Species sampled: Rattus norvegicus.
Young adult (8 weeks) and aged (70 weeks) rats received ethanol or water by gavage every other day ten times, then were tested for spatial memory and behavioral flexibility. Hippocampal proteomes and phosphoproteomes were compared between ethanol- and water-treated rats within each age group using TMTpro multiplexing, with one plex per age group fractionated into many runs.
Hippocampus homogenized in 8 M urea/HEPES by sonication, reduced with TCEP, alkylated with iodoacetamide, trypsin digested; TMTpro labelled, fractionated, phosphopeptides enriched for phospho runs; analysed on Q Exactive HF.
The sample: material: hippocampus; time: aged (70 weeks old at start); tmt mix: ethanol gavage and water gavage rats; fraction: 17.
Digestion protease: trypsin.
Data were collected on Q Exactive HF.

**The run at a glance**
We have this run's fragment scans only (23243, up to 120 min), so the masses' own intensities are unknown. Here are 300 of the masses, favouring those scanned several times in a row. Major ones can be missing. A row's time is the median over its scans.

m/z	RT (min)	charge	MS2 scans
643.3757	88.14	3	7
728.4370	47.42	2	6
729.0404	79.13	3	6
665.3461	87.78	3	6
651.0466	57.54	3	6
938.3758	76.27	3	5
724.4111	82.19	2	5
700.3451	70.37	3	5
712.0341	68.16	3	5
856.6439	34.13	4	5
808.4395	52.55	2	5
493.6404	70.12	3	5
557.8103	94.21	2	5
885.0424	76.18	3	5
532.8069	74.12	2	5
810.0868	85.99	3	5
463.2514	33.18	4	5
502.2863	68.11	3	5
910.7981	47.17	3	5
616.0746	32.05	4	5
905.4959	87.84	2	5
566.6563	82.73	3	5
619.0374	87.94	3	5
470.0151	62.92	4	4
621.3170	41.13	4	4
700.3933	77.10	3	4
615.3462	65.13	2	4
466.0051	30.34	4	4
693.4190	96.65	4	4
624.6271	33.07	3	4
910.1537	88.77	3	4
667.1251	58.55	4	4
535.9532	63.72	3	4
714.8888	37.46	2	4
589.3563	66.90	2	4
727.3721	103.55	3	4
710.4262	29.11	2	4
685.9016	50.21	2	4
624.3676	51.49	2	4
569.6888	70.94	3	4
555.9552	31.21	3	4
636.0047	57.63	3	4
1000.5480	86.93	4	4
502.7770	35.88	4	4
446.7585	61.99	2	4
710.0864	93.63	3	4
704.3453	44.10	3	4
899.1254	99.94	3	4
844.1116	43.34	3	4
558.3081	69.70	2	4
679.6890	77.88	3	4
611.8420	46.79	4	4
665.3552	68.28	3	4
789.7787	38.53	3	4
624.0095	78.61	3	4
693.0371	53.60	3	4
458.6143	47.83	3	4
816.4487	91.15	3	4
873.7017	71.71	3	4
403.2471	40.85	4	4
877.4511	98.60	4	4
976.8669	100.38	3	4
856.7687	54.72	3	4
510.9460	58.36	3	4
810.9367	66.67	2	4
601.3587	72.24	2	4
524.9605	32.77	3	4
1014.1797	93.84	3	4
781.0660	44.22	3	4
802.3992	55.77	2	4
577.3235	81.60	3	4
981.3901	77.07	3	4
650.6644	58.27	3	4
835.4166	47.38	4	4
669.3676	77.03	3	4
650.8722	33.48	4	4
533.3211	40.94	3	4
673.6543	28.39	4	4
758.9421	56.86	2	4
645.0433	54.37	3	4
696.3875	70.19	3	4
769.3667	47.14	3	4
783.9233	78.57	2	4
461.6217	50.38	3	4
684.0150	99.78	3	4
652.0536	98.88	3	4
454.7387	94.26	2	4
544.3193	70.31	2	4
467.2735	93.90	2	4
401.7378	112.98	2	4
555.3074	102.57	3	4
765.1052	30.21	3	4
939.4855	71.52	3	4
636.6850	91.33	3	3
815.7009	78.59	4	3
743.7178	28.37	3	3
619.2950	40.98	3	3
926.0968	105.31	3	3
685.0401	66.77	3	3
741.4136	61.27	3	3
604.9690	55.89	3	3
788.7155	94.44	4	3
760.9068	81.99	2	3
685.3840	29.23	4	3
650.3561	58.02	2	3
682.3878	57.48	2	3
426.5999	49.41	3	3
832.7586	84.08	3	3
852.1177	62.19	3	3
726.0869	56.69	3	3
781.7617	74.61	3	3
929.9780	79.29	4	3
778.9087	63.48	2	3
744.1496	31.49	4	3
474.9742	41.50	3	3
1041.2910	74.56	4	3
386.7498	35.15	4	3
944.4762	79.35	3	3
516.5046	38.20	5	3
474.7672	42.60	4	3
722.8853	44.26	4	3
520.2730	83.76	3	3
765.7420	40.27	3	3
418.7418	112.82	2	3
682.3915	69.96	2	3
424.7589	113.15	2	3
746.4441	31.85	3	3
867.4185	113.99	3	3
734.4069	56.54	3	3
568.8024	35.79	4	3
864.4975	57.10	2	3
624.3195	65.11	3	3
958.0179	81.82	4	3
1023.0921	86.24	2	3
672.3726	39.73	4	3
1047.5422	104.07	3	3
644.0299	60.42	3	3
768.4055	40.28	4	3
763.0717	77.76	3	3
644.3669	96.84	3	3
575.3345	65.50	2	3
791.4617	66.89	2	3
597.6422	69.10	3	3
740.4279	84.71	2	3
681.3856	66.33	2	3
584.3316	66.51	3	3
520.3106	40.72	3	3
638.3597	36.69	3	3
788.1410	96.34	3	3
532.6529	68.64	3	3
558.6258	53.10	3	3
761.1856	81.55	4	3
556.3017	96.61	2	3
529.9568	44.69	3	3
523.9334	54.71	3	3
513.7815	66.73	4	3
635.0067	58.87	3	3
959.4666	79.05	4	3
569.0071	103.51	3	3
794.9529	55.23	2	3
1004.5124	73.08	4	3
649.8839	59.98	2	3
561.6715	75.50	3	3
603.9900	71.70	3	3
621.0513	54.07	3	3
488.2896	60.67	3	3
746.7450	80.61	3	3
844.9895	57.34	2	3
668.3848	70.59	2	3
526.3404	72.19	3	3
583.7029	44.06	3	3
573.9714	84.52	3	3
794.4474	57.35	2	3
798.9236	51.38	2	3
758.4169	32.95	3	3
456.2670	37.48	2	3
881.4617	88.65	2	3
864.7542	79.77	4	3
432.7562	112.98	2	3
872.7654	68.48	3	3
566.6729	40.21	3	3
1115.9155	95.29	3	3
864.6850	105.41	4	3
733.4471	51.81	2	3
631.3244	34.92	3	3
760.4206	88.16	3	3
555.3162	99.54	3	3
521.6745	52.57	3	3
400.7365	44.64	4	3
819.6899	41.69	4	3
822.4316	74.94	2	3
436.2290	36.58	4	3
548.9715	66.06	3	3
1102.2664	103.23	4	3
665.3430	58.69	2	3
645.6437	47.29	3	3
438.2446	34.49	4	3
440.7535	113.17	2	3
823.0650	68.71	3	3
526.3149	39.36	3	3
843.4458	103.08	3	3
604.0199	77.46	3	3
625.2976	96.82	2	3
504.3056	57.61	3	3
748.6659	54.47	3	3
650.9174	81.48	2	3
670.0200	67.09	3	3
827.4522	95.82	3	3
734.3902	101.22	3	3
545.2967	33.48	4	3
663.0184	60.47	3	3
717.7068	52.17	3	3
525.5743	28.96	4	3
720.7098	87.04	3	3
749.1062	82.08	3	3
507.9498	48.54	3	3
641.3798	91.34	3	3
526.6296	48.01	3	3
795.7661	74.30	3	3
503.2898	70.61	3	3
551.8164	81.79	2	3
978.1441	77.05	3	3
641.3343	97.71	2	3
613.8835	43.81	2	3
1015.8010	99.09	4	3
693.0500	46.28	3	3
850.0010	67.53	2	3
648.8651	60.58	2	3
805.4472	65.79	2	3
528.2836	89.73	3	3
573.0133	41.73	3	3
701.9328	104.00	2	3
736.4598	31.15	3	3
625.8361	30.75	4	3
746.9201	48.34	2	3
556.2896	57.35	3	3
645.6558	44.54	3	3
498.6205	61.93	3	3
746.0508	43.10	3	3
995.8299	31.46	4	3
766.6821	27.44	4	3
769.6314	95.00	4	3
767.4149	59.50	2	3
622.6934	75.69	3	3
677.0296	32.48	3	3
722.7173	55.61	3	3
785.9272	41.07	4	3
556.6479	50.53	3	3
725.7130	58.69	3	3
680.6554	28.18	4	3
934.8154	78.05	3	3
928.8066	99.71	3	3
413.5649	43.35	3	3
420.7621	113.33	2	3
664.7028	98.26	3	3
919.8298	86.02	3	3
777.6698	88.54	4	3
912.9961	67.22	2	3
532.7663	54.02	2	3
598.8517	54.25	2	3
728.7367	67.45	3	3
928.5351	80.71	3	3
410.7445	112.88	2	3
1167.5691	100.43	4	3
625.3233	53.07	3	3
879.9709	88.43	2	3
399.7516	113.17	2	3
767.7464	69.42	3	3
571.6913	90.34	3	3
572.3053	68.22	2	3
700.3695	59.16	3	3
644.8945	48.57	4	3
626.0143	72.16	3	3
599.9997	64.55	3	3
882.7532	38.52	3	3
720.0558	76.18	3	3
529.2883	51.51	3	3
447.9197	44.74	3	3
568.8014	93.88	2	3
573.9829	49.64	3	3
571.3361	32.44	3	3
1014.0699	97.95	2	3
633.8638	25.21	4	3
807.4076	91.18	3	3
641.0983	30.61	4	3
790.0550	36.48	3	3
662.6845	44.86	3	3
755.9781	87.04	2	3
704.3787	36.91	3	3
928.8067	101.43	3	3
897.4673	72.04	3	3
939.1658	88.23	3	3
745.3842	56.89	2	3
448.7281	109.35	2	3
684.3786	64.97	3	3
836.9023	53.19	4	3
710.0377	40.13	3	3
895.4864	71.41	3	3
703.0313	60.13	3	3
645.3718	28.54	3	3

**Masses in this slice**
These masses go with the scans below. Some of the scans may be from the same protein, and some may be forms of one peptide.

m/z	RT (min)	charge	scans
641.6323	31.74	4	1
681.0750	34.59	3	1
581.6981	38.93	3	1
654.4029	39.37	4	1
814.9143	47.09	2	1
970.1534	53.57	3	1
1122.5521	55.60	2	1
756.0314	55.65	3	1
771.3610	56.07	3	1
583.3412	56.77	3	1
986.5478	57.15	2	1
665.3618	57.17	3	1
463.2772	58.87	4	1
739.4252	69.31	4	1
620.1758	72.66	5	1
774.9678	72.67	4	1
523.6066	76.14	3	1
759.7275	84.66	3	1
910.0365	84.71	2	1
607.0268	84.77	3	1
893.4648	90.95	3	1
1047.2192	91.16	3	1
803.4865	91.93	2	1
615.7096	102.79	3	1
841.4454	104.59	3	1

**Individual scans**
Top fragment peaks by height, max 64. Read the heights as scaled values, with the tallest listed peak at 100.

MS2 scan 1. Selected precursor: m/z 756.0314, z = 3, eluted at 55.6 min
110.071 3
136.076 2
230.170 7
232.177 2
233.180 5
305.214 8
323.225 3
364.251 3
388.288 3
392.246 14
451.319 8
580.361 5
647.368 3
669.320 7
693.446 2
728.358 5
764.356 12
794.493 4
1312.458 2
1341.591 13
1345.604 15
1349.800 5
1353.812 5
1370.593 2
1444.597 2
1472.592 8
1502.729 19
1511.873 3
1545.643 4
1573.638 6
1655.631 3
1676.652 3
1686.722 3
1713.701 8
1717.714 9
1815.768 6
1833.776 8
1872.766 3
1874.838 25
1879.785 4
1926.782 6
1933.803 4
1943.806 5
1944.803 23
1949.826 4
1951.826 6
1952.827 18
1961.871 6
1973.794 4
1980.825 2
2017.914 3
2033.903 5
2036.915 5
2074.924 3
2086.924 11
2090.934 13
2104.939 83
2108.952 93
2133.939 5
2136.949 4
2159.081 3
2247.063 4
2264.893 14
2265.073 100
Peptide candidates:
- [+304.2071]-SPC[+57.0215]DSGYSYETIEK[+304.2071] and a sodium ion in place of a proton (+21.982 Da), position not fixed by the fragments (40%)
- something else (60%)
Protein: Microtubule-associated protein 1B (Map1b, P15205), if the peptide is right
Ions assigned:
- y(13), 1874.84
- y(10), 1502.73
- b(1), 392.25
- b(4), 764.36
- y(1), 451.32
- b(10), 1472.59
- whole tag, 305.21
- b(13), 1815.77
- b(11), 1573.64
- y(2), 580.36
- a(11), 1545.64
- y(4), 794.49
- a(1), 364.25
- b(12), 1686.72
- y(3), 693.45
- immonium Y, 136.08
- a(10), 1444.60

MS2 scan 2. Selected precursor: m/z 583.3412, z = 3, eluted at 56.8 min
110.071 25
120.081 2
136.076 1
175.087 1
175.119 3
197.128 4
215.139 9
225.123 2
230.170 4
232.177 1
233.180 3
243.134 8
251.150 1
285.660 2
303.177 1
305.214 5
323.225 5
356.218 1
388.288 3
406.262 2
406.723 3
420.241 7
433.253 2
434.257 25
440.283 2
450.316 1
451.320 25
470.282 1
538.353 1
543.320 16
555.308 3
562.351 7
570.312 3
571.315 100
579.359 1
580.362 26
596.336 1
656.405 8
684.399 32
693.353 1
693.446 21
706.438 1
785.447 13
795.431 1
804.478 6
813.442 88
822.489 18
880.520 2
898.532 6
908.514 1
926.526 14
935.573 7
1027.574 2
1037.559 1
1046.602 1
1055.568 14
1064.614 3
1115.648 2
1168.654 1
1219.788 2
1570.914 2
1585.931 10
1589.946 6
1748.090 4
Peptide candidates:
- [+304.2071]-EHLEIELEK[+304.2071] (99%)
Protein: Kinectin 1 (Ktn1, A0A8I6A4W2)
Ions assigned:
- b(2), 571.32
- b(4), 813.44
- b(3), 684.40
- y(2), 580.36
- immonium H, 110.07
- y(1), 451.32
- b(1), 434.26
- y(3), 693.45
- y(4), 822.49
- a(2), 543.32
- b(6), 1055.57
- b(5), 926.53
- a(4), 785.45
- int(LE-CO), 215.14
- a(3), 656.41
- int(LE), 243.13
- y(5), 935.57
- y(2)-H2O, 562.35
- y(4)-H2O, 804.48
- a(5), 898.53
- whole tag, 305.21
- y(6), 1064.61
- a(6), 1027.57
- a(1), 406.26
- int(LE-H2O), 225.12
- y(6)-H2O, 1046.60
- b(4)-H2O, 795.43
- b(6)-H2O, 1037.56
- int(LEI), 356.22
- int(HL), 251.15
- b(7), 1168.65
- b(5)-H2O, 908.51

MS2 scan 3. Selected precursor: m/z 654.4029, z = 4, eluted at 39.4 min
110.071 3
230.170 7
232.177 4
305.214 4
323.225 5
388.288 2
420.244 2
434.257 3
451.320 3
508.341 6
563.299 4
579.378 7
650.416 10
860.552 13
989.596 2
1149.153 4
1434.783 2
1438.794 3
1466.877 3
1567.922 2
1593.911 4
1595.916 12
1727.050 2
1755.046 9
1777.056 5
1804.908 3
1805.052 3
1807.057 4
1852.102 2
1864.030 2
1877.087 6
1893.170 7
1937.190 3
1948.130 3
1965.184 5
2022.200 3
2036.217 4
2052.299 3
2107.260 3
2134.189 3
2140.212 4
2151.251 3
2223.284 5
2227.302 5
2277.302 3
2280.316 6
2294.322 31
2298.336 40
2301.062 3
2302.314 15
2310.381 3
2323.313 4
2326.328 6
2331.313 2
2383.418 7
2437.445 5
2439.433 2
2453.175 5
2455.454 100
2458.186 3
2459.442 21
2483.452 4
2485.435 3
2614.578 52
Peptide candidates:
- [+304.2071]-EEPTK[+304.2071]K[+304.2071]EPIAAGK[+304.2071] (99%)
Protein: Microtubule-associated protein 1B (Map1b, P15205)
Ions assigned:
- precursor, 2614.58
- y(6), 860.55
- y(4), 650.42
- b(7), 1755.05
- y(3), 579.38
- y(2), 508.34
- b(9), 1965.18
- b(2), 563.30
- b(10), 2036.22
- whole tag, 305.21
- y(11), 2052.30
- y(1), 451.32
- b(1), 434.26
- a(9), 1937.19
- b(11), 2107.26
- y(7), 989.60
- a(7), 1727.05
- b(8), 1852.10

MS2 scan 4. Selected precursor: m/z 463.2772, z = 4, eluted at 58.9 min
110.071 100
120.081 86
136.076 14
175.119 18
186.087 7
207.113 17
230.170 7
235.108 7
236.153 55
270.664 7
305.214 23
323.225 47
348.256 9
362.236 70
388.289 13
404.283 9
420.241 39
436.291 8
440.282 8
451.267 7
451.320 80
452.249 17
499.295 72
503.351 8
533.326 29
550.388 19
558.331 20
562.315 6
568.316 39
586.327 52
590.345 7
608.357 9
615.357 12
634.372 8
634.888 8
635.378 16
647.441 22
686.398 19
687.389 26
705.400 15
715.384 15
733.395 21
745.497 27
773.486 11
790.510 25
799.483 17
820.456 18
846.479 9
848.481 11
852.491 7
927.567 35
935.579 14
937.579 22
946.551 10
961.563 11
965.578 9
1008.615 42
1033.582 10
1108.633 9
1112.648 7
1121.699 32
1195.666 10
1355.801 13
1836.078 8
Peptide candidates:
- [+304.2071]-DLTGQVSTPPVK[+304.2071] (90%)
Protein: Microtubule-associated protein 1B (Map1b, P15205)
Ions assigned:
- y(1), 451.32
- b(1), 420.24
- b(2), 533.33
- whole tag, 305.21
- y(3), 647.44
- y(2), 550.39
- b(3), 634.37

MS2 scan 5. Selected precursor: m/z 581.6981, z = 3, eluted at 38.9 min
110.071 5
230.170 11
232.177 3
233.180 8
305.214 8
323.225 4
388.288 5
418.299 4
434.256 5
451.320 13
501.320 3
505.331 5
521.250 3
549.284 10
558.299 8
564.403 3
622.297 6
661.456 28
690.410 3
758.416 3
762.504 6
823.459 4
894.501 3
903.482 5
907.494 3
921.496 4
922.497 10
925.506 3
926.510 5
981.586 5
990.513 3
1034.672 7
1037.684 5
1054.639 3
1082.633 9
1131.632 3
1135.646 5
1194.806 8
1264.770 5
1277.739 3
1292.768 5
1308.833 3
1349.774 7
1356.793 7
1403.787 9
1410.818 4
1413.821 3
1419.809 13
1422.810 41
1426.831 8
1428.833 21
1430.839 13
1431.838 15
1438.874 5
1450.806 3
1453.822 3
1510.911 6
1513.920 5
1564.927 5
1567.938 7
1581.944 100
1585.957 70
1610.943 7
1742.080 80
Peptide candidates:
- [+304.2071]-EDK[+304.2071]TPLK[+304.2071] (90%)
Protein: Microtubule-associated protein 1B (Map1b, P15205)
Ions assigned:
- y(3), 661.46
- y(1), 451.32
- b(2), 549.28
- b(4), 1082.63
- y(5), 1194.81
- whole tag, 305.21
- y(4), 762.50
- b(1), 434.26
- a(6), 1264.77
- b(3), 981.59
- b(6), 1292.77
- a(4), 1054.64
- y(2), 564.40

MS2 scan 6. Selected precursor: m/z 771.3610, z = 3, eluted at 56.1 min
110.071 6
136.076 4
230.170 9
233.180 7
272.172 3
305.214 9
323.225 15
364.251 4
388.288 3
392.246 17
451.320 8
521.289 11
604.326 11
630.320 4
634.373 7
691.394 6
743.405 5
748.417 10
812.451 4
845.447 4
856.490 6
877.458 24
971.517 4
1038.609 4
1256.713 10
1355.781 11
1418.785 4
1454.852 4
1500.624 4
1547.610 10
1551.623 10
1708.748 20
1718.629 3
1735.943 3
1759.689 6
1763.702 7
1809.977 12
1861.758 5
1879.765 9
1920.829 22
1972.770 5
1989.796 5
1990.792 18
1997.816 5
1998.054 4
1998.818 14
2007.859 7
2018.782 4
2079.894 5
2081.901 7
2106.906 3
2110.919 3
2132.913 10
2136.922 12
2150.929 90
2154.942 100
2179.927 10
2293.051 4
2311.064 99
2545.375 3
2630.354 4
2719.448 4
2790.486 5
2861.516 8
Peptide candidates: none found

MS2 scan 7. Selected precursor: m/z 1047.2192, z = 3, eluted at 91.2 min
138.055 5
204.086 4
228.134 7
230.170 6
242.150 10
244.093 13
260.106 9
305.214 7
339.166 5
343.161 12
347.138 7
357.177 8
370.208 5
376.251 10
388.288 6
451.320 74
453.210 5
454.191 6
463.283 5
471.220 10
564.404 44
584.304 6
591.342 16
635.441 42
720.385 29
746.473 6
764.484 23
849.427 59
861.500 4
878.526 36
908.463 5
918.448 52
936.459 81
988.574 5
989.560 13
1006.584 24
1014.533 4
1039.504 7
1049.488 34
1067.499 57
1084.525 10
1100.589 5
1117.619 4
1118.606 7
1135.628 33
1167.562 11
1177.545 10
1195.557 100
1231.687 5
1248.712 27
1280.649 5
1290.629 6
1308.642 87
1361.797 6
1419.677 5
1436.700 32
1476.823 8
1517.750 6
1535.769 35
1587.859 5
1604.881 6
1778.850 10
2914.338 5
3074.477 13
Peptide candidates:
- [+304.2071]-ASQEESMQIQVQDILEQNEALK[+304.2071] (99%)
Protein: Kinectin 1 (Ktn1, A0A8I6A4W2)
Ions assigned:
- b(8), 1195.56
- b(9), 1308.64
- b(6), 936.46
- y(1), 451.32
- b(5), 849.43
- b(7), 1067.50
- b(6)-H2O, 918.45
- y(2), 564.40
- y(3), 635.44
- y(5), 878.53
- b(11), 1535.77
- b(7)-H2O, 1049.49
- y(7), 1135.63
- b(10), 1436.70
- b(4), 720.39
- y(8), 1248.71
- y(6), 1006.58
- y(4), 764.48
- b(3), 591.34
- y(6)-NH3, 989.56
- int(QD), 244.09
- int(VQD), 343.16
- a(8), 1167.56
- int(QVQD), 471.22
- b(1), 376.25
- b(13), 1778.85
- int(QI), 242.15
- b(8)-H2O, 1177.55
- int(MQ), 260.11
- y(10), 1476.82
- int(QDI), 357.18
- whole tag, 305.21
- int(QV), 228.13
- a(7), 1039.50
- int(SMQ), 347.14
- y(7)-NH3, 1118.61
- y(4)-H2O, 746.47
- y(11), 1604.88
- y(9), 1361.80
- b(9)-H2O, 1290.63
- b(11)-H2O, 1517.75
- y(6)-H2O, 988.57
- y(8)-NH3, 1231.69
- b(2), 463.28
- a(9), 1280.65
- b(10)-NH3, 1419.68
- a(6), 908.46
- int(QIQ), 370.21
- y(11)-NH3, 1587.86
- y(7)-H2O, 1117.62
- y(5)-NH3, 861.50

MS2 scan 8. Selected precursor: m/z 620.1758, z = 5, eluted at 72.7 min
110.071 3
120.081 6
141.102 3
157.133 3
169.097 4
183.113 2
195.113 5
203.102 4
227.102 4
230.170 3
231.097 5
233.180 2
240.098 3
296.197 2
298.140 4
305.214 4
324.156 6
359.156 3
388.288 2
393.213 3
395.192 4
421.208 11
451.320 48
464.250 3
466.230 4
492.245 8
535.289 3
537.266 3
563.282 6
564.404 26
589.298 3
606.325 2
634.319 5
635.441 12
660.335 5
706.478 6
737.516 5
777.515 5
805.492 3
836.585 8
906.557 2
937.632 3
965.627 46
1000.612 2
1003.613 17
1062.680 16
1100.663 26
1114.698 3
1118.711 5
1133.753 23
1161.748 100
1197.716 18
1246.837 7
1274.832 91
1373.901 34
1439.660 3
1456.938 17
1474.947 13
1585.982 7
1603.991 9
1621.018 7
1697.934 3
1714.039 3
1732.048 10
Peptide candidates:
- [+304.2071]-K[+304.2071]VEPVLVTEQPAPPPEAAALK[+304.2071] (99%)
Protein: Kinectin 1 (Ktn1, A0A8I6A4W2)
Ions assigned:
- b(5), 1161.75
- b(6), 1274.83
- y(1), 451.32
- b(3), 965.63
- b(7), 1373.90
- y(2), 564.40
- y(8), 1100.66
- a(5), 1133.75
- y(9), 1197.72
- y(7), 1003.61
- b(8)-H2O, 1456.94
- b(4), 1062.68
- b(8), 1474.95
- y(3), 635.44
- int(PPPE), 421.21
- b(10), 1732.05
- b(9), 1603.99
- b(2), 836.59
- int(PPPEA), 492.25
- a(6), 1246.84
- b(9)-H2O, 1585.98
- y(4), 706.48
- int(PPPEAA), 563.28
- int(PPE), 324.16
- b(1), 737.52
- int(PP), 195.11
- int(TE), 231.10
- y(5), 777.52
- int(PA), 169.10
- int(PPEA), 395.19
- int(EP), 227.10
- int(PEA), 298.14
- int(PPEAA), 466.23
- int(TE-CO), 203.10
- whole tag, 305.21
- b(10)-H2O, 1714.04
- int(PA-CO), 141.10
- int(PAPPPE), 589.30
- int(PPEAAA), 537.27
- int(TEQ), 359.16
- a(3), 937.63
- y(6), 906.56

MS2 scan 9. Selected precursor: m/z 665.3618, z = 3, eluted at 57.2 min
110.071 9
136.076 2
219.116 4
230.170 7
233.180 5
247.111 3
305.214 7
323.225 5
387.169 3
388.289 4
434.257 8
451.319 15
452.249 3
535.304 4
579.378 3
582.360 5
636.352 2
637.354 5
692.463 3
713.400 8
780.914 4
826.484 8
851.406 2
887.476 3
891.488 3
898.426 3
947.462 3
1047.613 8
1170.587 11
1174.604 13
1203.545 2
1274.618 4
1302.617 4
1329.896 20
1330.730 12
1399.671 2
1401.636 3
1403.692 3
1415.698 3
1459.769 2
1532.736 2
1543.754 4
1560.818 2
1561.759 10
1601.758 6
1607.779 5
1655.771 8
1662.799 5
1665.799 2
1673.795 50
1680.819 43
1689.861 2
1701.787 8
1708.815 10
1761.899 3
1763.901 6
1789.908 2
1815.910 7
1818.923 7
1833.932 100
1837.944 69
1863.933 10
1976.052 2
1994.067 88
Peptide candidates: no reliable match

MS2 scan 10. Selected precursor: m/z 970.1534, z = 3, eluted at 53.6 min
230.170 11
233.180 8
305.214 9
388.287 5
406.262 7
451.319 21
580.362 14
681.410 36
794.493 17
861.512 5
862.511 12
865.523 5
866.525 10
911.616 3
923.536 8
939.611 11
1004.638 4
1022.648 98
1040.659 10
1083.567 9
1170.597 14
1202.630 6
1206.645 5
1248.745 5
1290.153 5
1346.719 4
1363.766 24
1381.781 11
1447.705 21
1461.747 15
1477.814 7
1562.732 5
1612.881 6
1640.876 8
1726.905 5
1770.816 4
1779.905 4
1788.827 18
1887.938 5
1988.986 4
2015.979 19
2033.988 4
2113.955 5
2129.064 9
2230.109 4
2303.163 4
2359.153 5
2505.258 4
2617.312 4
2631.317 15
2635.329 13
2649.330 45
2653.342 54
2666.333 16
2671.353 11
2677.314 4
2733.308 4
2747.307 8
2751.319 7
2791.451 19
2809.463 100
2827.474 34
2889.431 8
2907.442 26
Peptide candidates:
- [+304.2071]-TTK[+304.2071]T[+79.9663]PEDGGYSC[+57.0215]EITEK[+304.2071] (98%)
Protein: Microtubule-associated protein 1B (Map1b, P15205)
Ions assigned:
- b(4)-H3PO4, 1022.65
- y(3), 681.41
- b(7)-H3PO4, 1363.77
- y(10), 1447.71
- y(1), 451.32
- y(13), 1788.83
- y(4), 794.49
- b(7), 1461.75
- y(2), 580.36
- y(7), 1170.60
- b(3), 939.61
- whole tag, 305.21
- y(6), 1083.57
- b(10)-H3PO4, 1640.88
- y(5), 923.54
- b(9)-H3PO4, 1477.81
- b(1), 406.26
- b(6)-H3PO4, 1248.75
- b(12)-H3PO4, 1887.94
- y(11), 1562.73
- b(6), 1346.72
- y(13)-H2O, 1770.82
- a(3), 911.62

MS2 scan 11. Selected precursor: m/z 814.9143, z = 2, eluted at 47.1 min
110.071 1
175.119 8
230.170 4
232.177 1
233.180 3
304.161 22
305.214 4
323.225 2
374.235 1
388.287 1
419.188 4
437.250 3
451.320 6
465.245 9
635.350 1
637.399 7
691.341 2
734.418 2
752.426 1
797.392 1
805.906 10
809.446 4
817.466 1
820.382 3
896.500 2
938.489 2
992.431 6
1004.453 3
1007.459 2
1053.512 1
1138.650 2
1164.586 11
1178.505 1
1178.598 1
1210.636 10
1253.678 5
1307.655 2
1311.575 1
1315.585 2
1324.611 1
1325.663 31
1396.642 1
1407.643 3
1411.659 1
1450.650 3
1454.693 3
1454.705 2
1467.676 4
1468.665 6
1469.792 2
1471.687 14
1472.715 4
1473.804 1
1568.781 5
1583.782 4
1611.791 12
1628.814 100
Peptide candidates:
- [+304.2071]-C[+57.0215]PEEGDWK[+304.2071] (99%)
Protein: Microtubule-associated protein 1B (Map1b, P15205)
Ions assigned:
- precursor, 1628.81
- y(7), 1164.59
- precursor-H2O 2+, 805.91
- b(1), 465.25
- y(2), 637.40
- y(1), 451.32
- b(6), 992.43
- whole tag, 305.21
- y(4), 809.45
- a(1), 437.25
- b(4), 820.38
- y(5), 938.49
- y(3)-H2O, 734.42
- b(3), 691.34
- b(7), 1178.51
- y(3), 752.43

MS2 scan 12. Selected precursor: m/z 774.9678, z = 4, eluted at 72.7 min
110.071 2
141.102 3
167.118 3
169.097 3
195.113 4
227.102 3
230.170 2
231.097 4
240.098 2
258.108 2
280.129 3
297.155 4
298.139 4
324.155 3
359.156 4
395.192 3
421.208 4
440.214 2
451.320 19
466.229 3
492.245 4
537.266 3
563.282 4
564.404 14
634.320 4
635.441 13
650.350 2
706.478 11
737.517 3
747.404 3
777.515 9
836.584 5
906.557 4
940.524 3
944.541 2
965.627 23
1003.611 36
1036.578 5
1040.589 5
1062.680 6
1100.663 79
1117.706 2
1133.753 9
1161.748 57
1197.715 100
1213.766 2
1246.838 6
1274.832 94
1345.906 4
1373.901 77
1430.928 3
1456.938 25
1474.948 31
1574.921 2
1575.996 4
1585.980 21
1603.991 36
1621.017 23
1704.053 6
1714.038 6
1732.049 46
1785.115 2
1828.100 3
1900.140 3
The same neutral mass as scan 8, in a different charge state and at about the same time. The peaks in common include scan 8's y(2), y(3), y(4), y(5), y(6), y(7), y(8) and y(9).
Peptide candidates:
- [+304.2071]-K[+304.2071]VEPVLVTEQPAPPPEAAALK[+304.2071] (99%)
Protein: Kinectin 1 (Ktn1, A0A8I6A4W2)
Ions assigned:
- y(9), 1197.72
- b(6), 1274.83
- y(8), 1100.66
- b(7), 1373.90
- b(5), 1161.75
- b(10), 1732.05
- y(7), 1003.61
- b(9), 1603.99
- b(8), 1474.95
- b(8)-H2O, 1456.94
- b(3), 965.63
- b(9)-H2O, 1585.98
- y(1), 451.32
- y(2), 564.40
- y(3), 635.44
- y(4), 706.48
- y(5), 777.52
- a(5), 1133.75
- a(6), 1246.84
- a(10), 1704.05
- b(4), 1062.68
- b(10)-H2O, 1714.04
- b(2), 836.58
- int(PP), 195.11
- int(PPPE), 421.21
- int(TEQ), 359.16
- a(9), 1576.00
- a(7), 1345.91
- int(TE), 231.10
- int(PPPEAA), 563.28
- int(PPPEA), 492.25
- int(QPA), 297.16
- int(PEA), 298.14
- y(6), 906.56
- int(PA-CO), 141.10
- int(EP), 227.10
- b(12), 1900.14
- b(1), 737.52
- int(PA), 169.10
- int(PPEAA), 466.23
- int(PP-CO), 167.12
- int(PPE), 324.16
- int(PEA-H2O), 280.13
- int(PPEAAA), 537.27
- int(PPEA), 395.19
- int(PEAAA), 440.21
- int(EQ-H2O), 240.10
- int(EQ), 258.11

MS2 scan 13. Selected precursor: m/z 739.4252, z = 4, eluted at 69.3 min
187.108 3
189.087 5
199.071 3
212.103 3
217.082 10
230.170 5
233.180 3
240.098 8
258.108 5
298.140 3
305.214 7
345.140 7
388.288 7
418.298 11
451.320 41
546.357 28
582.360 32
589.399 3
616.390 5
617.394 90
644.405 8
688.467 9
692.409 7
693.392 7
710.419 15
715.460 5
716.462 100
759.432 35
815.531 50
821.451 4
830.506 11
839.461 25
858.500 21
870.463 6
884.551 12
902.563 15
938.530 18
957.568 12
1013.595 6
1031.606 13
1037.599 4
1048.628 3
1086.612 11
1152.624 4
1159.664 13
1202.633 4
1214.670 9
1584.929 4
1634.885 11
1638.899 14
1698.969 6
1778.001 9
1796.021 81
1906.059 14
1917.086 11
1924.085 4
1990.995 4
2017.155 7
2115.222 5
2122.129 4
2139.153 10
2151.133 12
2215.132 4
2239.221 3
Peptide candidates:
- [+304.2071]-LQAVVSEQPNK[+304.2071]DVVEQMK[+304.2071] (99%)
Protein: Kinectin 1 (Ktn1, A0A8I6A4W2)
Ions assigned:
- b(4), 716.46
- b(3), 617.39
- y(10), 1796.02
- b(5), 815.53
- y(1), 451.32
- int(PNK[+304.2071]D), 759.43
- y(2), 582.36
- b(2), 546.36
- y(4), 839.46
- int(PNK[+304.2071]DV), 858.50
- y(5), 938.53
- y(3), 710.42
- b(6), 902.56
- y(11)-H2O, 1906.06
- b(7), 1031.61
- b(8), 1159.66
- b(6)-H2O, 884.55
- int(PNK[+304.2071]DVV), 957.57
- b(1), 418.30
- int(SE), 217.08
- y(10)-H2O, 1778.00
- a(4), 688.47
- int(PNK[+304.2071]), 644.41
- int(EQ-H2O), 240.10
- y(3)-H2O, 692.41
- b(13), 2017.16
- y(3)-NH3, 693.39
- int(SEQ), 345.14
- whole tag, 305.21
- b(7)-H2O, 1013.60
- y(9), 1698.97
- int(EQ), 258.11
- int(SE-CO), 189.09
- y(8), 1584.93
- y(6), 1037.60
- y(11), 1924.09
- y(7), 1152.62
- y(13)-H2O, 2122.13
- y(4)-H2O, 821.45
- a(3), 589.40
- int(PN), 212.10
- int(VS), 187.11
- int(SE-H2O), 199.07
- y(14), 2239.22

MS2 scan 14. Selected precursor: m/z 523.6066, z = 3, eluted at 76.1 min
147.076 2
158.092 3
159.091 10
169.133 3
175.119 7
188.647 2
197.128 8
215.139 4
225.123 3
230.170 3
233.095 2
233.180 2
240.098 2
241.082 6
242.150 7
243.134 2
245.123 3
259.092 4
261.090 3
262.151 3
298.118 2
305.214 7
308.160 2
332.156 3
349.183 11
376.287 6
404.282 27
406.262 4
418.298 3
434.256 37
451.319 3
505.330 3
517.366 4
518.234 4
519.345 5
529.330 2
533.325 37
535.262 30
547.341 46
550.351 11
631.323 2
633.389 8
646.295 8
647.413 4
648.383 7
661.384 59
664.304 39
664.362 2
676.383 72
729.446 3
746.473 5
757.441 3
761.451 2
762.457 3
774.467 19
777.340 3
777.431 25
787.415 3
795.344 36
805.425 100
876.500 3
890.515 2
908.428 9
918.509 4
Peptide candidates:
- [+304.2071]-VEQLMEWSSR (99%)
Protein: Tumor suppressor candidate 3 (Tusc3, A0A0G2KAE2)
Ions assigned:
- b(3), 661.38
- y(5), 664.30
- b(2), 533.33
- y(6), 795.34
- y(4), 535.26
- b(1), 404.28
- b(4), 774.47
- y(3), 349.18
- immonium W, 159.09
- y(7), 908.43
- a(3), 633.39
- y(5)-H2O, 646.30
- int(QL), 242.15
- y(1), 175.12
- whole tag, 305.21
- a(1), 376.29
- a(4), 746.47
- y(4)-NH3, 518.23
- y(3)-NH3, 332.16
- int(ME), 261.09
- y(2), 262.15
- y(1)-NH3, 158.09
- a(2), 505.33
- y(6)-H2O, 777.34
- b(4)-NH3, 757.44
- y(2)-NH3, 245.12
- int(ME-CO), 233.10

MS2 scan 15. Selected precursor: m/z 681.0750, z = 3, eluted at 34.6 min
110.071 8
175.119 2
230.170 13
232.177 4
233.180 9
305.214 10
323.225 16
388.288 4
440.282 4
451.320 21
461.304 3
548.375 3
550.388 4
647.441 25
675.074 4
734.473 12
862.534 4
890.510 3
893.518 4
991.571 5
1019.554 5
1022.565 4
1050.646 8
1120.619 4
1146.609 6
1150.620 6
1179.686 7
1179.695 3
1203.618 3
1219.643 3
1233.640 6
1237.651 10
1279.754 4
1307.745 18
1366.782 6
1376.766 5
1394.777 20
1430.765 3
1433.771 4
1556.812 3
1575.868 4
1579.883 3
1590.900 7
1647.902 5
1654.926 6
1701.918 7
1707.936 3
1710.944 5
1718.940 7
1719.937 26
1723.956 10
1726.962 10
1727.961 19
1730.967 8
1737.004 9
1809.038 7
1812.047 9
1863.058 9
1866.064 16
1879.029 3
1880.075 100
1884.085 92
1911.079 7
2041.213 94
Peptide candidates:
- [+304.2071]-PSK[+304.2071]EEQSPVK[+304.2071] (99%)
Protein: Microtubule-associated protein 1B (Map1b, P15205)
Ions assigned:
- precursor, 2041.21
- y(3), 647.44
- y(1), 451.32
- b(7), 1394.78
- b(6), 1307.75
- y(4), 734.47
- whole tag, 305.21
- b(4), 1050.65
- b(9), 1590.90
- b(5), 1179.69
- a(7), 1366.78
- y(6), 991.57
- b(7)-H2O, 1376.77
- y(5), 862.53
- precursor-H2O 3+, 675.07
- a(6), 1279.75
- y(2), 550.39
- y(7), 1120.62
- b(3) 2+, 461.30

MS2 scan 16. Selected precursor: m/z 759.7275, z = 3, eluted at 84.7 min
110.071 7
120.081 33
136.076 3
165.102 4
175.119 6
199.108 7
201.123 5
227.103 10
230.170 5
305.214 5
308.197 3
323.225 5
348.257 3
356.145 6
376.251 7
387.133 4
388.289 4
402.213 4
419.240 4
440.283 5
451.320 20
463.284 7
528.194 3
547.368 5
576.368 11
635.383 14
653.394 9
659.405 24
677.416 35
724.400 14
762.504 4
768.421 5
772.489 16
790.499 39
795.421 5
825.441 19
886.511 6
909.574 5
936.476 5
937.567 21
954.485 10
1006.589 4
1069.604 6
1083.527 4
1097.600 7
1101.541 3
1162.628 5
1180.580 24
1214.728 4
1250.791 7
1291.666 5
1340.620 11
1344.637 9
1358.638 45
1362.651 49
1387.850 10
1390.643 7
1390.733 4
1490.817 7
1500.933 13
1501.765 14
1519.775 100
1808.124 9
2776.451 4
Peptide candidates:
- [+304.2071]-ASLTLFC[+57.0215]PEEGDW[+15.9949]K[+304.2071] (90%)
Protein: Microtubule-associated protein 1B (Map1b, P15205)
Ions assigned:
- b(5), 790.50
- b(4), 677.42
- immonium F, 120.08
- b(4)-H2O, 659.41
- y(7), 1180.58
- b(6), 937.57
- y(1), 451.32
- y(4), 825.44
- b(5)-H2O, 772.49
- y(2)-H2O, 635.38
- y(8), 1340.62
- b(3), 576.37
- y(5), 954.49
- int(PE), 227.10
- y(2), 653.39
- b(2), 463.28
- int(PE-CO), 199.11
- b(1), 376.25
- b(7), 1097.60
- int(PEE), 356.15
- a(7), 1069.60
- y(5)-H2O, 936.48
- whole tag, 305.21
- a(6), 909.57
- y(3), 768.42
- int(SL), 201.12
- int(C[+57.0215]PE), 387.13
- y(6), 1083.53
- a(5), 762.50
- int(PEEGD), 528.19
- a(1), 348.26

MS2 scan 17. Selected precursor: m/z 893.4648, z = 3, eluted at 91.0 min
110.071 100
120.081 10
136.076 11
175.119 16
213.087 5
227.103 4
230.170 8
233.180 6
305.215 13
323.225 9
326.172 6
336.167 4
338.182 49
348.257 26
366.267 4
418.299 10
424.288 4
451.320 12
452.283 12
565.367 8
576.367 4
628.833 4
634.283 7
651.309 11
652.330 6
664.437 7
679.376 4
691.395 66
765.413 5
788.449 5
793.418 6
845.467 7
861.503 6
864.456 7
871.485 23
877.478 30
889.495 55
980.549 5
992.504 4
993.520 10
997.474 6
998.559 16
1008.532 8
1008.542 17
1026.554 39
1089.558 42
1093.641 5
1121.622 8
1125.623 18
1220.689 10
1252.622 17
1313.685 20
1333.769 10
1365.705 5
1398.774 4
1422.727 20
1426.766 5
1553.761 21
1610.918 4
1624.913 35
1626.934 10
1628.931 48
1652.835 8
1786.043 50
Peptide candidates:
- [+304.2071]-LGTDPTHVMGLYPDLLPTDYR (99%)
Protein: VPS39 subunit of HOPS complex (Vps39, A0A0G2KA50)
Ions assigned:
- immonium H, 110.07
- b(4), 691.40
- b(6), 889.50
- y(2), 338.18
- y(9), 1089.56
- b(7), 1026.55
- y(7), 877.48
- b(6)-H2O, 871.49
- y(13), 1553.76
- y(12), 1422.73
- b(10), 1313.69
- b(8), 1125.62
- y(10), 1252.62
- b(7)-H2O, 1008.54
- a(7), 998.56
- y(1), 175.12
- whole tag, 305.22
- immonium Y, 136.08
- y(5), 651.31
- b(1), 418.30
- y(14), 1652.84
- y(5)-NH3, 634.28
- int(PDL), 326.17
- a(6), 861.50
- y(11), 1365.71
- int(DP), 213.09
- b(5), 788.45
- b(11), 1426.77
- y(8), 992.50
- b(9) 2+, 628.83
- b(3), 576.37
- a(11), 1398.77
- int(PTH), 336.17

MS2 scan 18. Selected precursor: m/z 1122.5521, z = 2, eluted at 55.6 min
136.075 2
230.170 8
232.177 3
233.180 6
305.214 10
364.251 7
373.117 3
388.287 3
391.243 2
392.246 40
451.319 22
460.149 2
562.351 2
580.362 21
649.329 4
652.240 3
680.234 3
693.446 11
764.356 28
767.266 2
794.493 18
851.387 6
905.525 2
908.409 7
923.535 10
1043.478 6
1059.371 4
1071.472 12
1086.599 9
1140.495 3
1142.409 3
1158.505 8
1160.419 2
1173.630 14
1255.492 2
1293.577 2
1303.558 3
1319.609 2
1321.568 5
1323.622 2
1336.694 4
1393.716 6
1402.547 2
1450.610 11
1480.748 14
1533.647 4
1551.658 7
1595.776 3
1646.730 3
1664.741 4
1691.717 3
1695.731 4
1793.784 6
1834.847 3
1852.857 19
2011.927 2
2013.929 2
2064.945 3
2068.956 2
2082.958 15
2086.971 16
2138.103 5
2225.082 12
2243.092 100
Peptide candidates:
- [+304.2071]-SPC[+57.0215]DSGYSYETIEK[+304.2071] (99%)
Protein: Microtubule-associated protein 1B (Map1b, P15205)
Ions assigned:
- b(1), 392.25
- b(4), 764.36
- y(1), 451.32
- y(2), 580.36
- y(13), 1852.86
- y(4), 794.49
- y(7), 1173.63
- y(10), 1480.75
- b(7), 1071.47
- y(3), 693.45
- b(10), 1450.61
- y(5), 923.54
- whole tag, 305.21
- y(6), 1086.60
- b(8), 1158.51
- b(6), 908.41
- b(11), 1551.66
- a(1), 364.25
- b(5), 851.39
- y(9), 1393.72
- a(7), 1043.48
- b(13), 1793.78
- b(9), 1321.57
- b(12), 1664.74
- y(8), 1336.69
- b(11)-H2O, 1533.65
- b(3), 649.33
- b(8)-H2O, 1140.50
- y(11), 1595.78
- y(13)-H2O, 1834.85
- int(PC[+57.0215]D), 373.12
- b(9)-H2O, 1303.56
- b(12)-H2O, 1646.73
- int(PC[+57.0215]DSGY), 680.23
- y(5)-H2O, 905.53
- immonium Y, 136.08
- a(9), 1293.58
- y(2)-H2O, 562.35
- int(PC[+57.0215]DS), 460.15

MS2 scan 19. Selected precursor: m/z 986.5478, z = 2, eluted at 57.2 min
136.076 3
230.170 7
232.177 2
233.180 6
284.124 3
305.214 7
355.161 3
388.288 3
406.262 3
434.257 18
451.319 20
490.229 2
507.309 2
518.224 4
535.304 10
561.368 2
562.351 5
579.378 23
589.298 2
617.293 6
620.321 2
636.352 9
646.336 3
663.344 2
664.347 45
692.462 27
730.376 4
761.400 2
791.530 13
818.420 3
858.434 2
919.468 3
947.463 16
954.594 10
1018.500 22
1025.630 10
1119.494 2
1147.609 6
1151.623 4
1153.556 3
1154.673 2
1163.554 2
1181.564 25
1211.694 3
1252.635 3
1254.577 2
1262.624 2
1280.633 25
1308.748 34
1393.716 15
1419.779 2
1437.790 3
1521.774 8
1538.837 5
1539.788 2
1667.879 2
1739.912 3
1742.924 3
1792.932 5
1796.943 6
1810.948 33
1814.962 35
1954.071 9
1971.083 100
Peptide candidates:
- [+304.2071]-ETEPGEAYVIQK[+304.2071] (99%)
Protein: Microtubule-associated protein 1B (Map1b, P15205)
Ions assigned:
- b(3), 664.35
- y(9), 1308.75
- y(3), 692.46
- b(9), 1280.63
- b(8), 1181.56
- y(2), 579.38
- b(7), 1018.50
- y(1), 451.32
- b(1), 434.26
- b(6), 947.46
- b(10), 1393.72
- y(4), 791.53
- y(6), 1025.63
- b(2), 535.30
- y(5), 954.59
- a(3), 636.35
- b(11), 1521.77
- whole tag, 305.21
- int(PGEAYV), 617.29
- y(2)-NH3, 562.35
- y(11), 1538.84
- int(PGEAY), 518.22
- b(3)-H2O, 646.34
- b(5), 818.42
- int(PGEA), 355.16
- a(9), 1252.64
- immonium Y, 136.08
- int(EPG), 284.12
- a(6), 919.47
- y(10), 1437.79
- a(1), 406.26
- y(8), 1211.69
- b(4), 761.40
- y(7), 1154.67
- y(2)-H2O, 561.37
- b(9)-H2O, 1262.62
- b(8)-H2O, 1163.55
- y(10)-H2O, 1419.78
- a(2), 507.31

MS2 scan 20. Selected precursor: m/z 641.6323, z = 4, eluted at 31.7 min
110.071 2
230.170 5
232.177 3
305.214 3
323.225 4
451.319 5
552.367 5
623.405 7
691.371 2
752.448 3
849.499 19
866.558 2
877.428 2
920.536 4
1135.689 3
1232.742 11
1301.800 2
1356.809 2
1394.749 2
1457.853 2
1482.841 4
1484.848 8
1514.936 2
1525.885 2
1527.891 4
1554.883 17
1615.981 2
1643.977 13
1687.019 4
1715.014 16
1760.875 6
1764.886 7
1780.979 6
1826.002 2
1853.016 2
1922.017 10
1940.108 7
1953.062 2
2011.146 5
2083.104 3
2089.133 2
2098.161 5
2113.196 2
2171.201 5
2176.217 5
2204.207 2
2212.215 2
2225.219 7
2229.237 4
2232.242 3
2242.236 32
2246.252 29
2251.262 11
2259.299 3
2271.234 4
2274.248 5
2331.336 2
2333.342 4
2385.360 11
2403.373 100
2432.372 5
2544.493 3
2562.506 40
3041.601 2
Peptide candidates:
- [+304.2071]-K[+304.2071]ESK[+304.2071]EEAPEATK[+304.2071] (99%)
Protein: Microtubule-associated protein 1B (Map1b, P15205)
Ions assigned:
- y(5), 849.50
- b(7), 1715.01
- b(6), 1643.98
- y(3), 623.41
- y(1), 451.32
- y(2), 552.37
- a(7), 1687.02
- y(6), 920.54
- y(4), 752.45
- whole tag, 305.21
- b(5), 1514.94
- b(11), 2113.20
- b(2), 866.56
- a(6), 1615.98

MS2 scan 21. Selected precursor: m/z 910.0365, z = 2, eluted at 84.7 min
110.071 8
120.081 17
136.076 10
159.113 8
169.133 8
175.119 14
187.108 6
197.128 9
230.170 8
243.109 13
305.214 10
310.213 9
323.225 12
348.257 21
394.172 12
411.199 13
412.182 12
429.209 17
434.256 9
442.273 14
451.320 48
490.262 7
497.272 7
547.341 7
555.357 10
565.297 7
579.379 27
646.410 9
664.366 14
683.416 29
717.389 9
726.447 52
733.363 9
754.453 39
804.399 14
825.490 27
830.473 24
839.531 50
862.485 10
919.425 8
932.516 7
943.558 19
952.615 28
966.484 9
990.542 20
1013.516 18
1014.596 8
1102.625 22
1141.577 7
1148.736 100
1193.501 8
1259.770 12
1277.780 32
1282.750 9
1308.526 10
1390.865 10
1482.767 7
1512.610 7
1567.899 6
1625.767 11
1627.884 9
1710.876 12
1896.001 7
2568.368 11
Peptide candidates:
- SVGNAIEPVILFQK[+304.2071] (99%)
Protein: Microtubule-associated protein 1B (Map1b, P15205)
Ions assigned:
- y(7), 1148.74
- y(3), 726.45
- y(4), 839.53
- y(1), 451.32
- y(8), 1277.78
- y(5), 952.62
- y(2), 579.38
- b(5), 429.21
- immonium F, 120.08
- int(GNA), 243.11
- b(5)-H2O, 411.20
- y(8)-H2O, 1259.77
- b(5)-NH3, 412.18
- y(9), 1390.87
- whole tag, 305.21
- int(PV), 197.13
- int(PVI), 310.21
- a(2), 159.11
- int(PV-CO), 169.13
- b(2), 187.11

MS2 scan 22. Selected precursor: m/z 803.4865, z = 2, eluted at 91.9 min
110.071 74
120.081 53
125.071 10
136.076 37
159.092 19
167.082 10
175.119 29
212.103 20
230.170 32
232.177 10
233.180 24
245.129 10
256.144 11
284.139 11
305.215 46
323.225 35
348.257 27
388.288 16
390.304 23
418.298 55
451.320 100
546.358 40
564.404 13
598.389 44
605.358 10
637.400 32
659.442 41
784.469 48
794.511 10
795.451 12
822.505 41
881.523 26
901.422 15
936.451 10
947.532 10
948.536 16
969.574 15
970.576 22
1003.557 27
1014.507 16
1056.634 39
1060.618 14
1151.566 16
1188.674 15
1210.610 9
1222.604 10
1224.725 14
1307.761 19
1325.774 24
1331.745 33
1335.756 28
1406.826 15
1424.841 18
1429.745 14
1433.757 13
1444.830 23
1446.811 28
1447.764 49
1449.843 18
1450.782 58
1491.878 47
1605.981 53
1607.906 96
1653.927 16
Peptide candidates:
- [+304.2071]-LQLYFWK[+304.2071] (99%)
Protein: VPS39 subunit of HOPS complex (Vps39, A0A0G2KA50)
Ions assigned:
- y(1), 451.32
- b(1), 418.30
- immonium F, 120.08
- y(3), 784.47
- whole tag, 305.22
- b(4), 822.51
- b(3), 659.44
- b(2), 546.36
- immonium Y, 136.08
- y(2), 637.40
- a(1), 390.30
- immonium W, 159.09
- y(6), 1188.67
- b(5), 969.57
- y(5), 1060.62
- y(4), 947.53
- a(4), 794.51

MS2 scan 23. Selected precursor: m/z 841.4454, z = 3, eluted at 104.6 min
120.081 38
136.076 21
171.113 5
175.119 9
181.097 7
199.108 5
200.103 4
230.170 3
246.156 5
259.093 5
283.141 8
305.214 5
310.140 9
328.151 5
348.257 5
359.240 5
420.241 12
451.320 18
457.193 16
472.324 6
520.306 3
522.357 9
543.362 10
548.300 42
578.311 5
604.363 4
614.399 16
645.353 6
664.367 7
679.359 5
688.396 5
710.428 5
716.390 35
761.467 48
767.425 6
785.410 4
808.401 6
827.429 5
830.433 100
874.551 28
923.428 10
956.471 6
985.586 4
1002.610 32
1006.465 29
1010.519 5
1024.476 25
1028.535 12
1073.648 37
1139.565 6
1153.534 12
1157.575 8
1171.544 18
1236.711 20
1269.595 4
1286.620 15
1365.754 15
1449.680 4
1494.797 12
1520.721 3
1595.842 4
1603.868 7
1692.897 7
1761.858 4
Peptide candidates:
- [+304.2071]-DQPANPTEEYAQLFAALIAR (99%)
Protein: Mediator of RNA polymerase II transcription subunit 21 (Med21, A6IN28)
Ions assigned:
- b(5), 830.43
- y(7), 761.47
- b(2), 548.30
- immonium F, 120.08
- y(10), 1073.65
- b(4), 716.39
- y(9), 1002.61
- y(8), 874.55
- immonium Y, 136.08
- y(11), 1236.71
- y(6), 614.40
- int(PTEE), 457.19
- y(12), 1365.75
- b(9), 1286.62
- b(1), 420.24
- y(13), 1494.80
- b(7), 1028.54
- y(5), 543.36
- y(1), 175.12
- int(PTE-H2O), 310.14
- int(PAN), 283.14
- b(8), 1157.58
- int(PT-H2O), 181.10
- y(15), 1692.90
- b(3), 645.35
- y(4), 472.32
- b(8)-H2O, 1139.57
- a(4), 688.40
- y(3), 359.24
- int(PTE), 328.15
- y(2), 246.16
- whole tag, 305.21
- b(7)-H2O, 1010.52
- int(EE), 259.09
- int(PT), 199.11
- int(PT-CO), 171.11
- y(9)-NH3, 985.59
- b(9)-NH3, 1269.60
- b(10), 1449.68
- int(AQ), 200.10
- b(13), 1761.86
- y(14), 1595.84
- b(11), 1520.72
- a(2), 520.31

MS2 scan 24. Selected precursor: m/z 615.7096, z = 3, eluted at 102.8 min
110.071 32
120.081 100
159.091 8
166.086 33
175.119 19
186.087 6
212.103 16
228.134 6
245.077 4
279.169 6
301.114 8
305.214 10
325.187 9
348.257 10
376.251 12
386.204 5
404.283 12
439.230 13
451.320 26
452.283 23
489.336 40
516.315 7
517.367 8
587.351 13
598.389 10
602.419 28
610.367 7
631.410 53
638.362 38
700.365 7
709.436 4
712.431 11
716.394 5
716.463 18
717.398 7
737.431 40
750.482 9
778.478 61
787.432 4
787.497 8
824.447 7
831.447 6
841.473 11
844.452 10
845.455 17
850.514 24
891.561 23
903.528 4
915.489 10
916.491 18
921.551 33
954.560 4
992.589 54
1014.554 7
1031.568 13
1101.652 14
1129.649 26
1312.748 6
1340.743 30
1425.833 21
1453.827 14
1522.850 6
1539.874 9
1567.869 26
Peptide candidates:
- [+304.2071]-VLNFLIENFK[+304.2071] (99%)
Protein: VPS39 subunit of HOPS complex (Vps39, A0A0G2KA50)
Ions assigned:
- immonium F, 120.08
- b(4), 778.48
- b(3), 631.41
- y(1), 451.32
- b(5), 891.56
- b(1), 404.28
- y(4), 841.47
- y(3), 712.43
- whole tag, 305.21
- y(2), 598.39
- a(4), 750.48
- b(2), 517.37
- y(4)-NH3, 824.45
- y(5), 954.56

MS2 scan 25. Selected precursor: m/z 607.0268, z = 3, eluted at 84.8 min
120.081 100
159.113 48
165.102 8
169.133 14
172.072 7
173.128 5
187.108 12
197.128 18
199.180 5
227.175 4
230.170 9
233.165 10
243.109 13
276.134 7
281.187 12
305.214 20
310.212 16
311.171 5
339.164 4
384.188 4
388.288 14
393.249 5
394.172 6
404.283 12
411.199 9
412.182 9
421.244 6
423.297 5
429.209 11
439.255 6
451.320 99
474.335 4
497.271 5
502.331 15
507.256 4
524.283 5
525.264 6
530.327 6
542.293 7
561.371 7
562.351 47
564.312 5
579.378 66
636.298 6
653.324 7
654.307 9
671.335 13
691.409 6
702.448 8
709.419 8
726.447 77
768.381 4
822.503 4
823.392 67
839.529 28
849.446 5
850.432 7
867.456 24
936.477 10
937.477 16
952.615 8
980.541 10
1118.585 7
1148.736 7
The same neutral mass as scan 21, at another charge and at about the same time. Recurring here: that scan's b(2), b(5), y(1), y(2), y(3), y(4), y(5) and y(7).
Peptide candidates:
- SVGNAIEPVILFQK[+304.2071] (99%)
Protein: Microtubule-associated protein 1B (Map1b, P15205)
Ions assigned:
- immonium F, 120.08
- y(1), 451.32
- y(3), 726.45
- y(2), 579.38
- a(2), 159.11
- y(2)-NH3, 562.35
- y(4), 839.53
- b(9), 867.46
- whole tag, 305.21
- int(PV), 197.13
- int(PVI), 310.21
- int(PV-CO), 169.13
- b(7), 671.34
- int(GNA), 243.11
- b(2), 187.11
- b(5), 429.21
- b(10), 980.54
- b(5)-NH3, 412.18
- b(5)-H2O, 411.20
- b(7)-NH3, 654.31
- y(3)-NH3, 709.42
- y(5), 952.62
- int(GN), 172.07
- int(FQ), 276.13
- b(7)-H2O, 653.32
- y(2)-H2O, 561.37
- y(7), 1148.74
- b(9)-NH3, 850.43
- b(6), 542.29
- b(6)-NH3, 525.26
- int(IEPV), 439.26
- int(PVIL), 423.30
- b(9)-H2O, 849.45
- b(6)-H2O, 524.28
- int(IL-CO), 199.18
- y(4)-NH3, 822.50
- b(8), 768.38
- int(IL), 227.18

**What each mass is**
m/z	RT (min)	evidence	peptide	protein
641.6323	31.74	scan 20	[+304.2071]-K[+304.2071]ESK[+304.2071]EEAPEATK[+304.2071]	Map1b
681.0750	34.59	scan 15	[+304.2071]-PSK[+304.2071]EEQSPVK[+304.2071]	Map1b
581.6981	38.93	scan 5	[+304.2071]-EDK[+304.2071]TPLK[+304.2071]	Map1b
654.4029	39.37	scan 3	[+304.2071]-EEPTK[+304.2071]K[+304.2071]EPIAAGK[+304.2071]	Map1b
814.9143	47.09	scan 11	[+304.2071]-C[+57.0215]PEEGDWK[+304.2071]	Map1b
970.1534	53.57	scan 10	[+304.2071]-TTK[+304.2071]T[+79.9663]PEDGGYSC[+57.0215]EITEK[+304.2071]	Map1b
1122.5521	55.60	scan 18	[+304.2071]-SPC[+57.0215]DSGYSYETIEK[+304.2071]	Map1b
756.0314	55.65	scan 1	[+304.2071]-SPC[+57.0215]DSGYSYETIEK[+304.2071] with a sodium ion in place of a proton (+21.982 Da); the site is not settled (only a guess)	Map1b, if the peptide is right
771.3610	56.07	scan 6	unknown	-
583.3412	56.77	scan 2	[+304.2071]-EHLEIELEK[+304.2071]	Ktn1
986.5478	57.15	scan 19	[+304.2071]-ETEPGEAYVIQK[+304.2071]	Map1b
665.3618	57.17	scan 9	unknown	-
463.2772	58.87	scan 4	[+304.2071]-DLTGQVSTPPVK[+304.2071]	Map1b
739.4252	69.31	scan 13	[+304.2071]-LQAVVSEQPNK[+304.2071]DVVEQMK[+304.2071]	Ktn1
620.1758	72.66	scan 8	[+304.2071]-K[+304.2071]VEPVLVTEQPAPPPEAAALK[+304.2071]	Ktn1
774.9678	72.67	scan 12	[+304.2071]-K[+304.2071]VEPVLVTEQPAPPPEAAALK[+304.2071]	Ktn1
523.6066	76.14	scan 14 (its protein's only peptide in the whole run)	[+304.2071]-VEQLMEWSSR	Tusc3 (rests on one peptide)
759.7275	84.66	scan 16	[+304.2071]-ASLTLFC[+57.0215]PEEGDW[+15.9949]K[+304.2071]	Map1b
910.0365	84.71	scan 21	SVGNAIEPVILFQK[+304.2071]	Map1b
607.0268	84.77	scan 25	SVGNAIEPVILFQK[+304.2071]	Map1b
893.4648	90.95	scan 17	[+304.2071]-LGTDPTHVMGLYPDLLPTDYR	Vps39
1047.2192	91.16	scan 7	[+304.2071]-ASQEESMQIQVQDILEQNEALK[+304.2071]	Ktn1
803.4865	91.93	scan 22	[+304.2071]-LQLYFWK[+304.2071]	Vps39
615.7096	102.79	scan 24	[+304.2071]-VLNFLIENFK[+304.2071]	Vps39
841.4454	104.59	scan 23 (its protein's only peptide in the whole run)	[+304.2071]-DQPANPTEEYAQLFAALIAR	Med21 (rests on one peptide)

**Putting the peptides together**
- Scans 2, 7, 8, 12 and 13: 4 peptides of Kinectin 1 (Ktn1, A0A8I6A4W2). These scans cover residues 142-162, 563-584, 719-736 and 1181-1189 of its 1325 residues.
- Scans 3, 4, 5, 10, 11, 15, 16, 18, 19, 20, 21 and 25: 11 peptides of Microtubule-associated protein 1B (Map1b, P15205). These scans cover residues 184-197, 401-414, 520-531, 559-570, 608-617, 662-668, 760-772, 862-873 and 1908-1938 of its 2461 residues. Scan 1 may belong here too.
- Scans 17, 22 and 24: 3 peptides of VPS39 subunit of HOPS complex (Vps39, A0A0G2KA50). These scans cover residues 142-148, 370-390 and 586-595 of its 884 residues.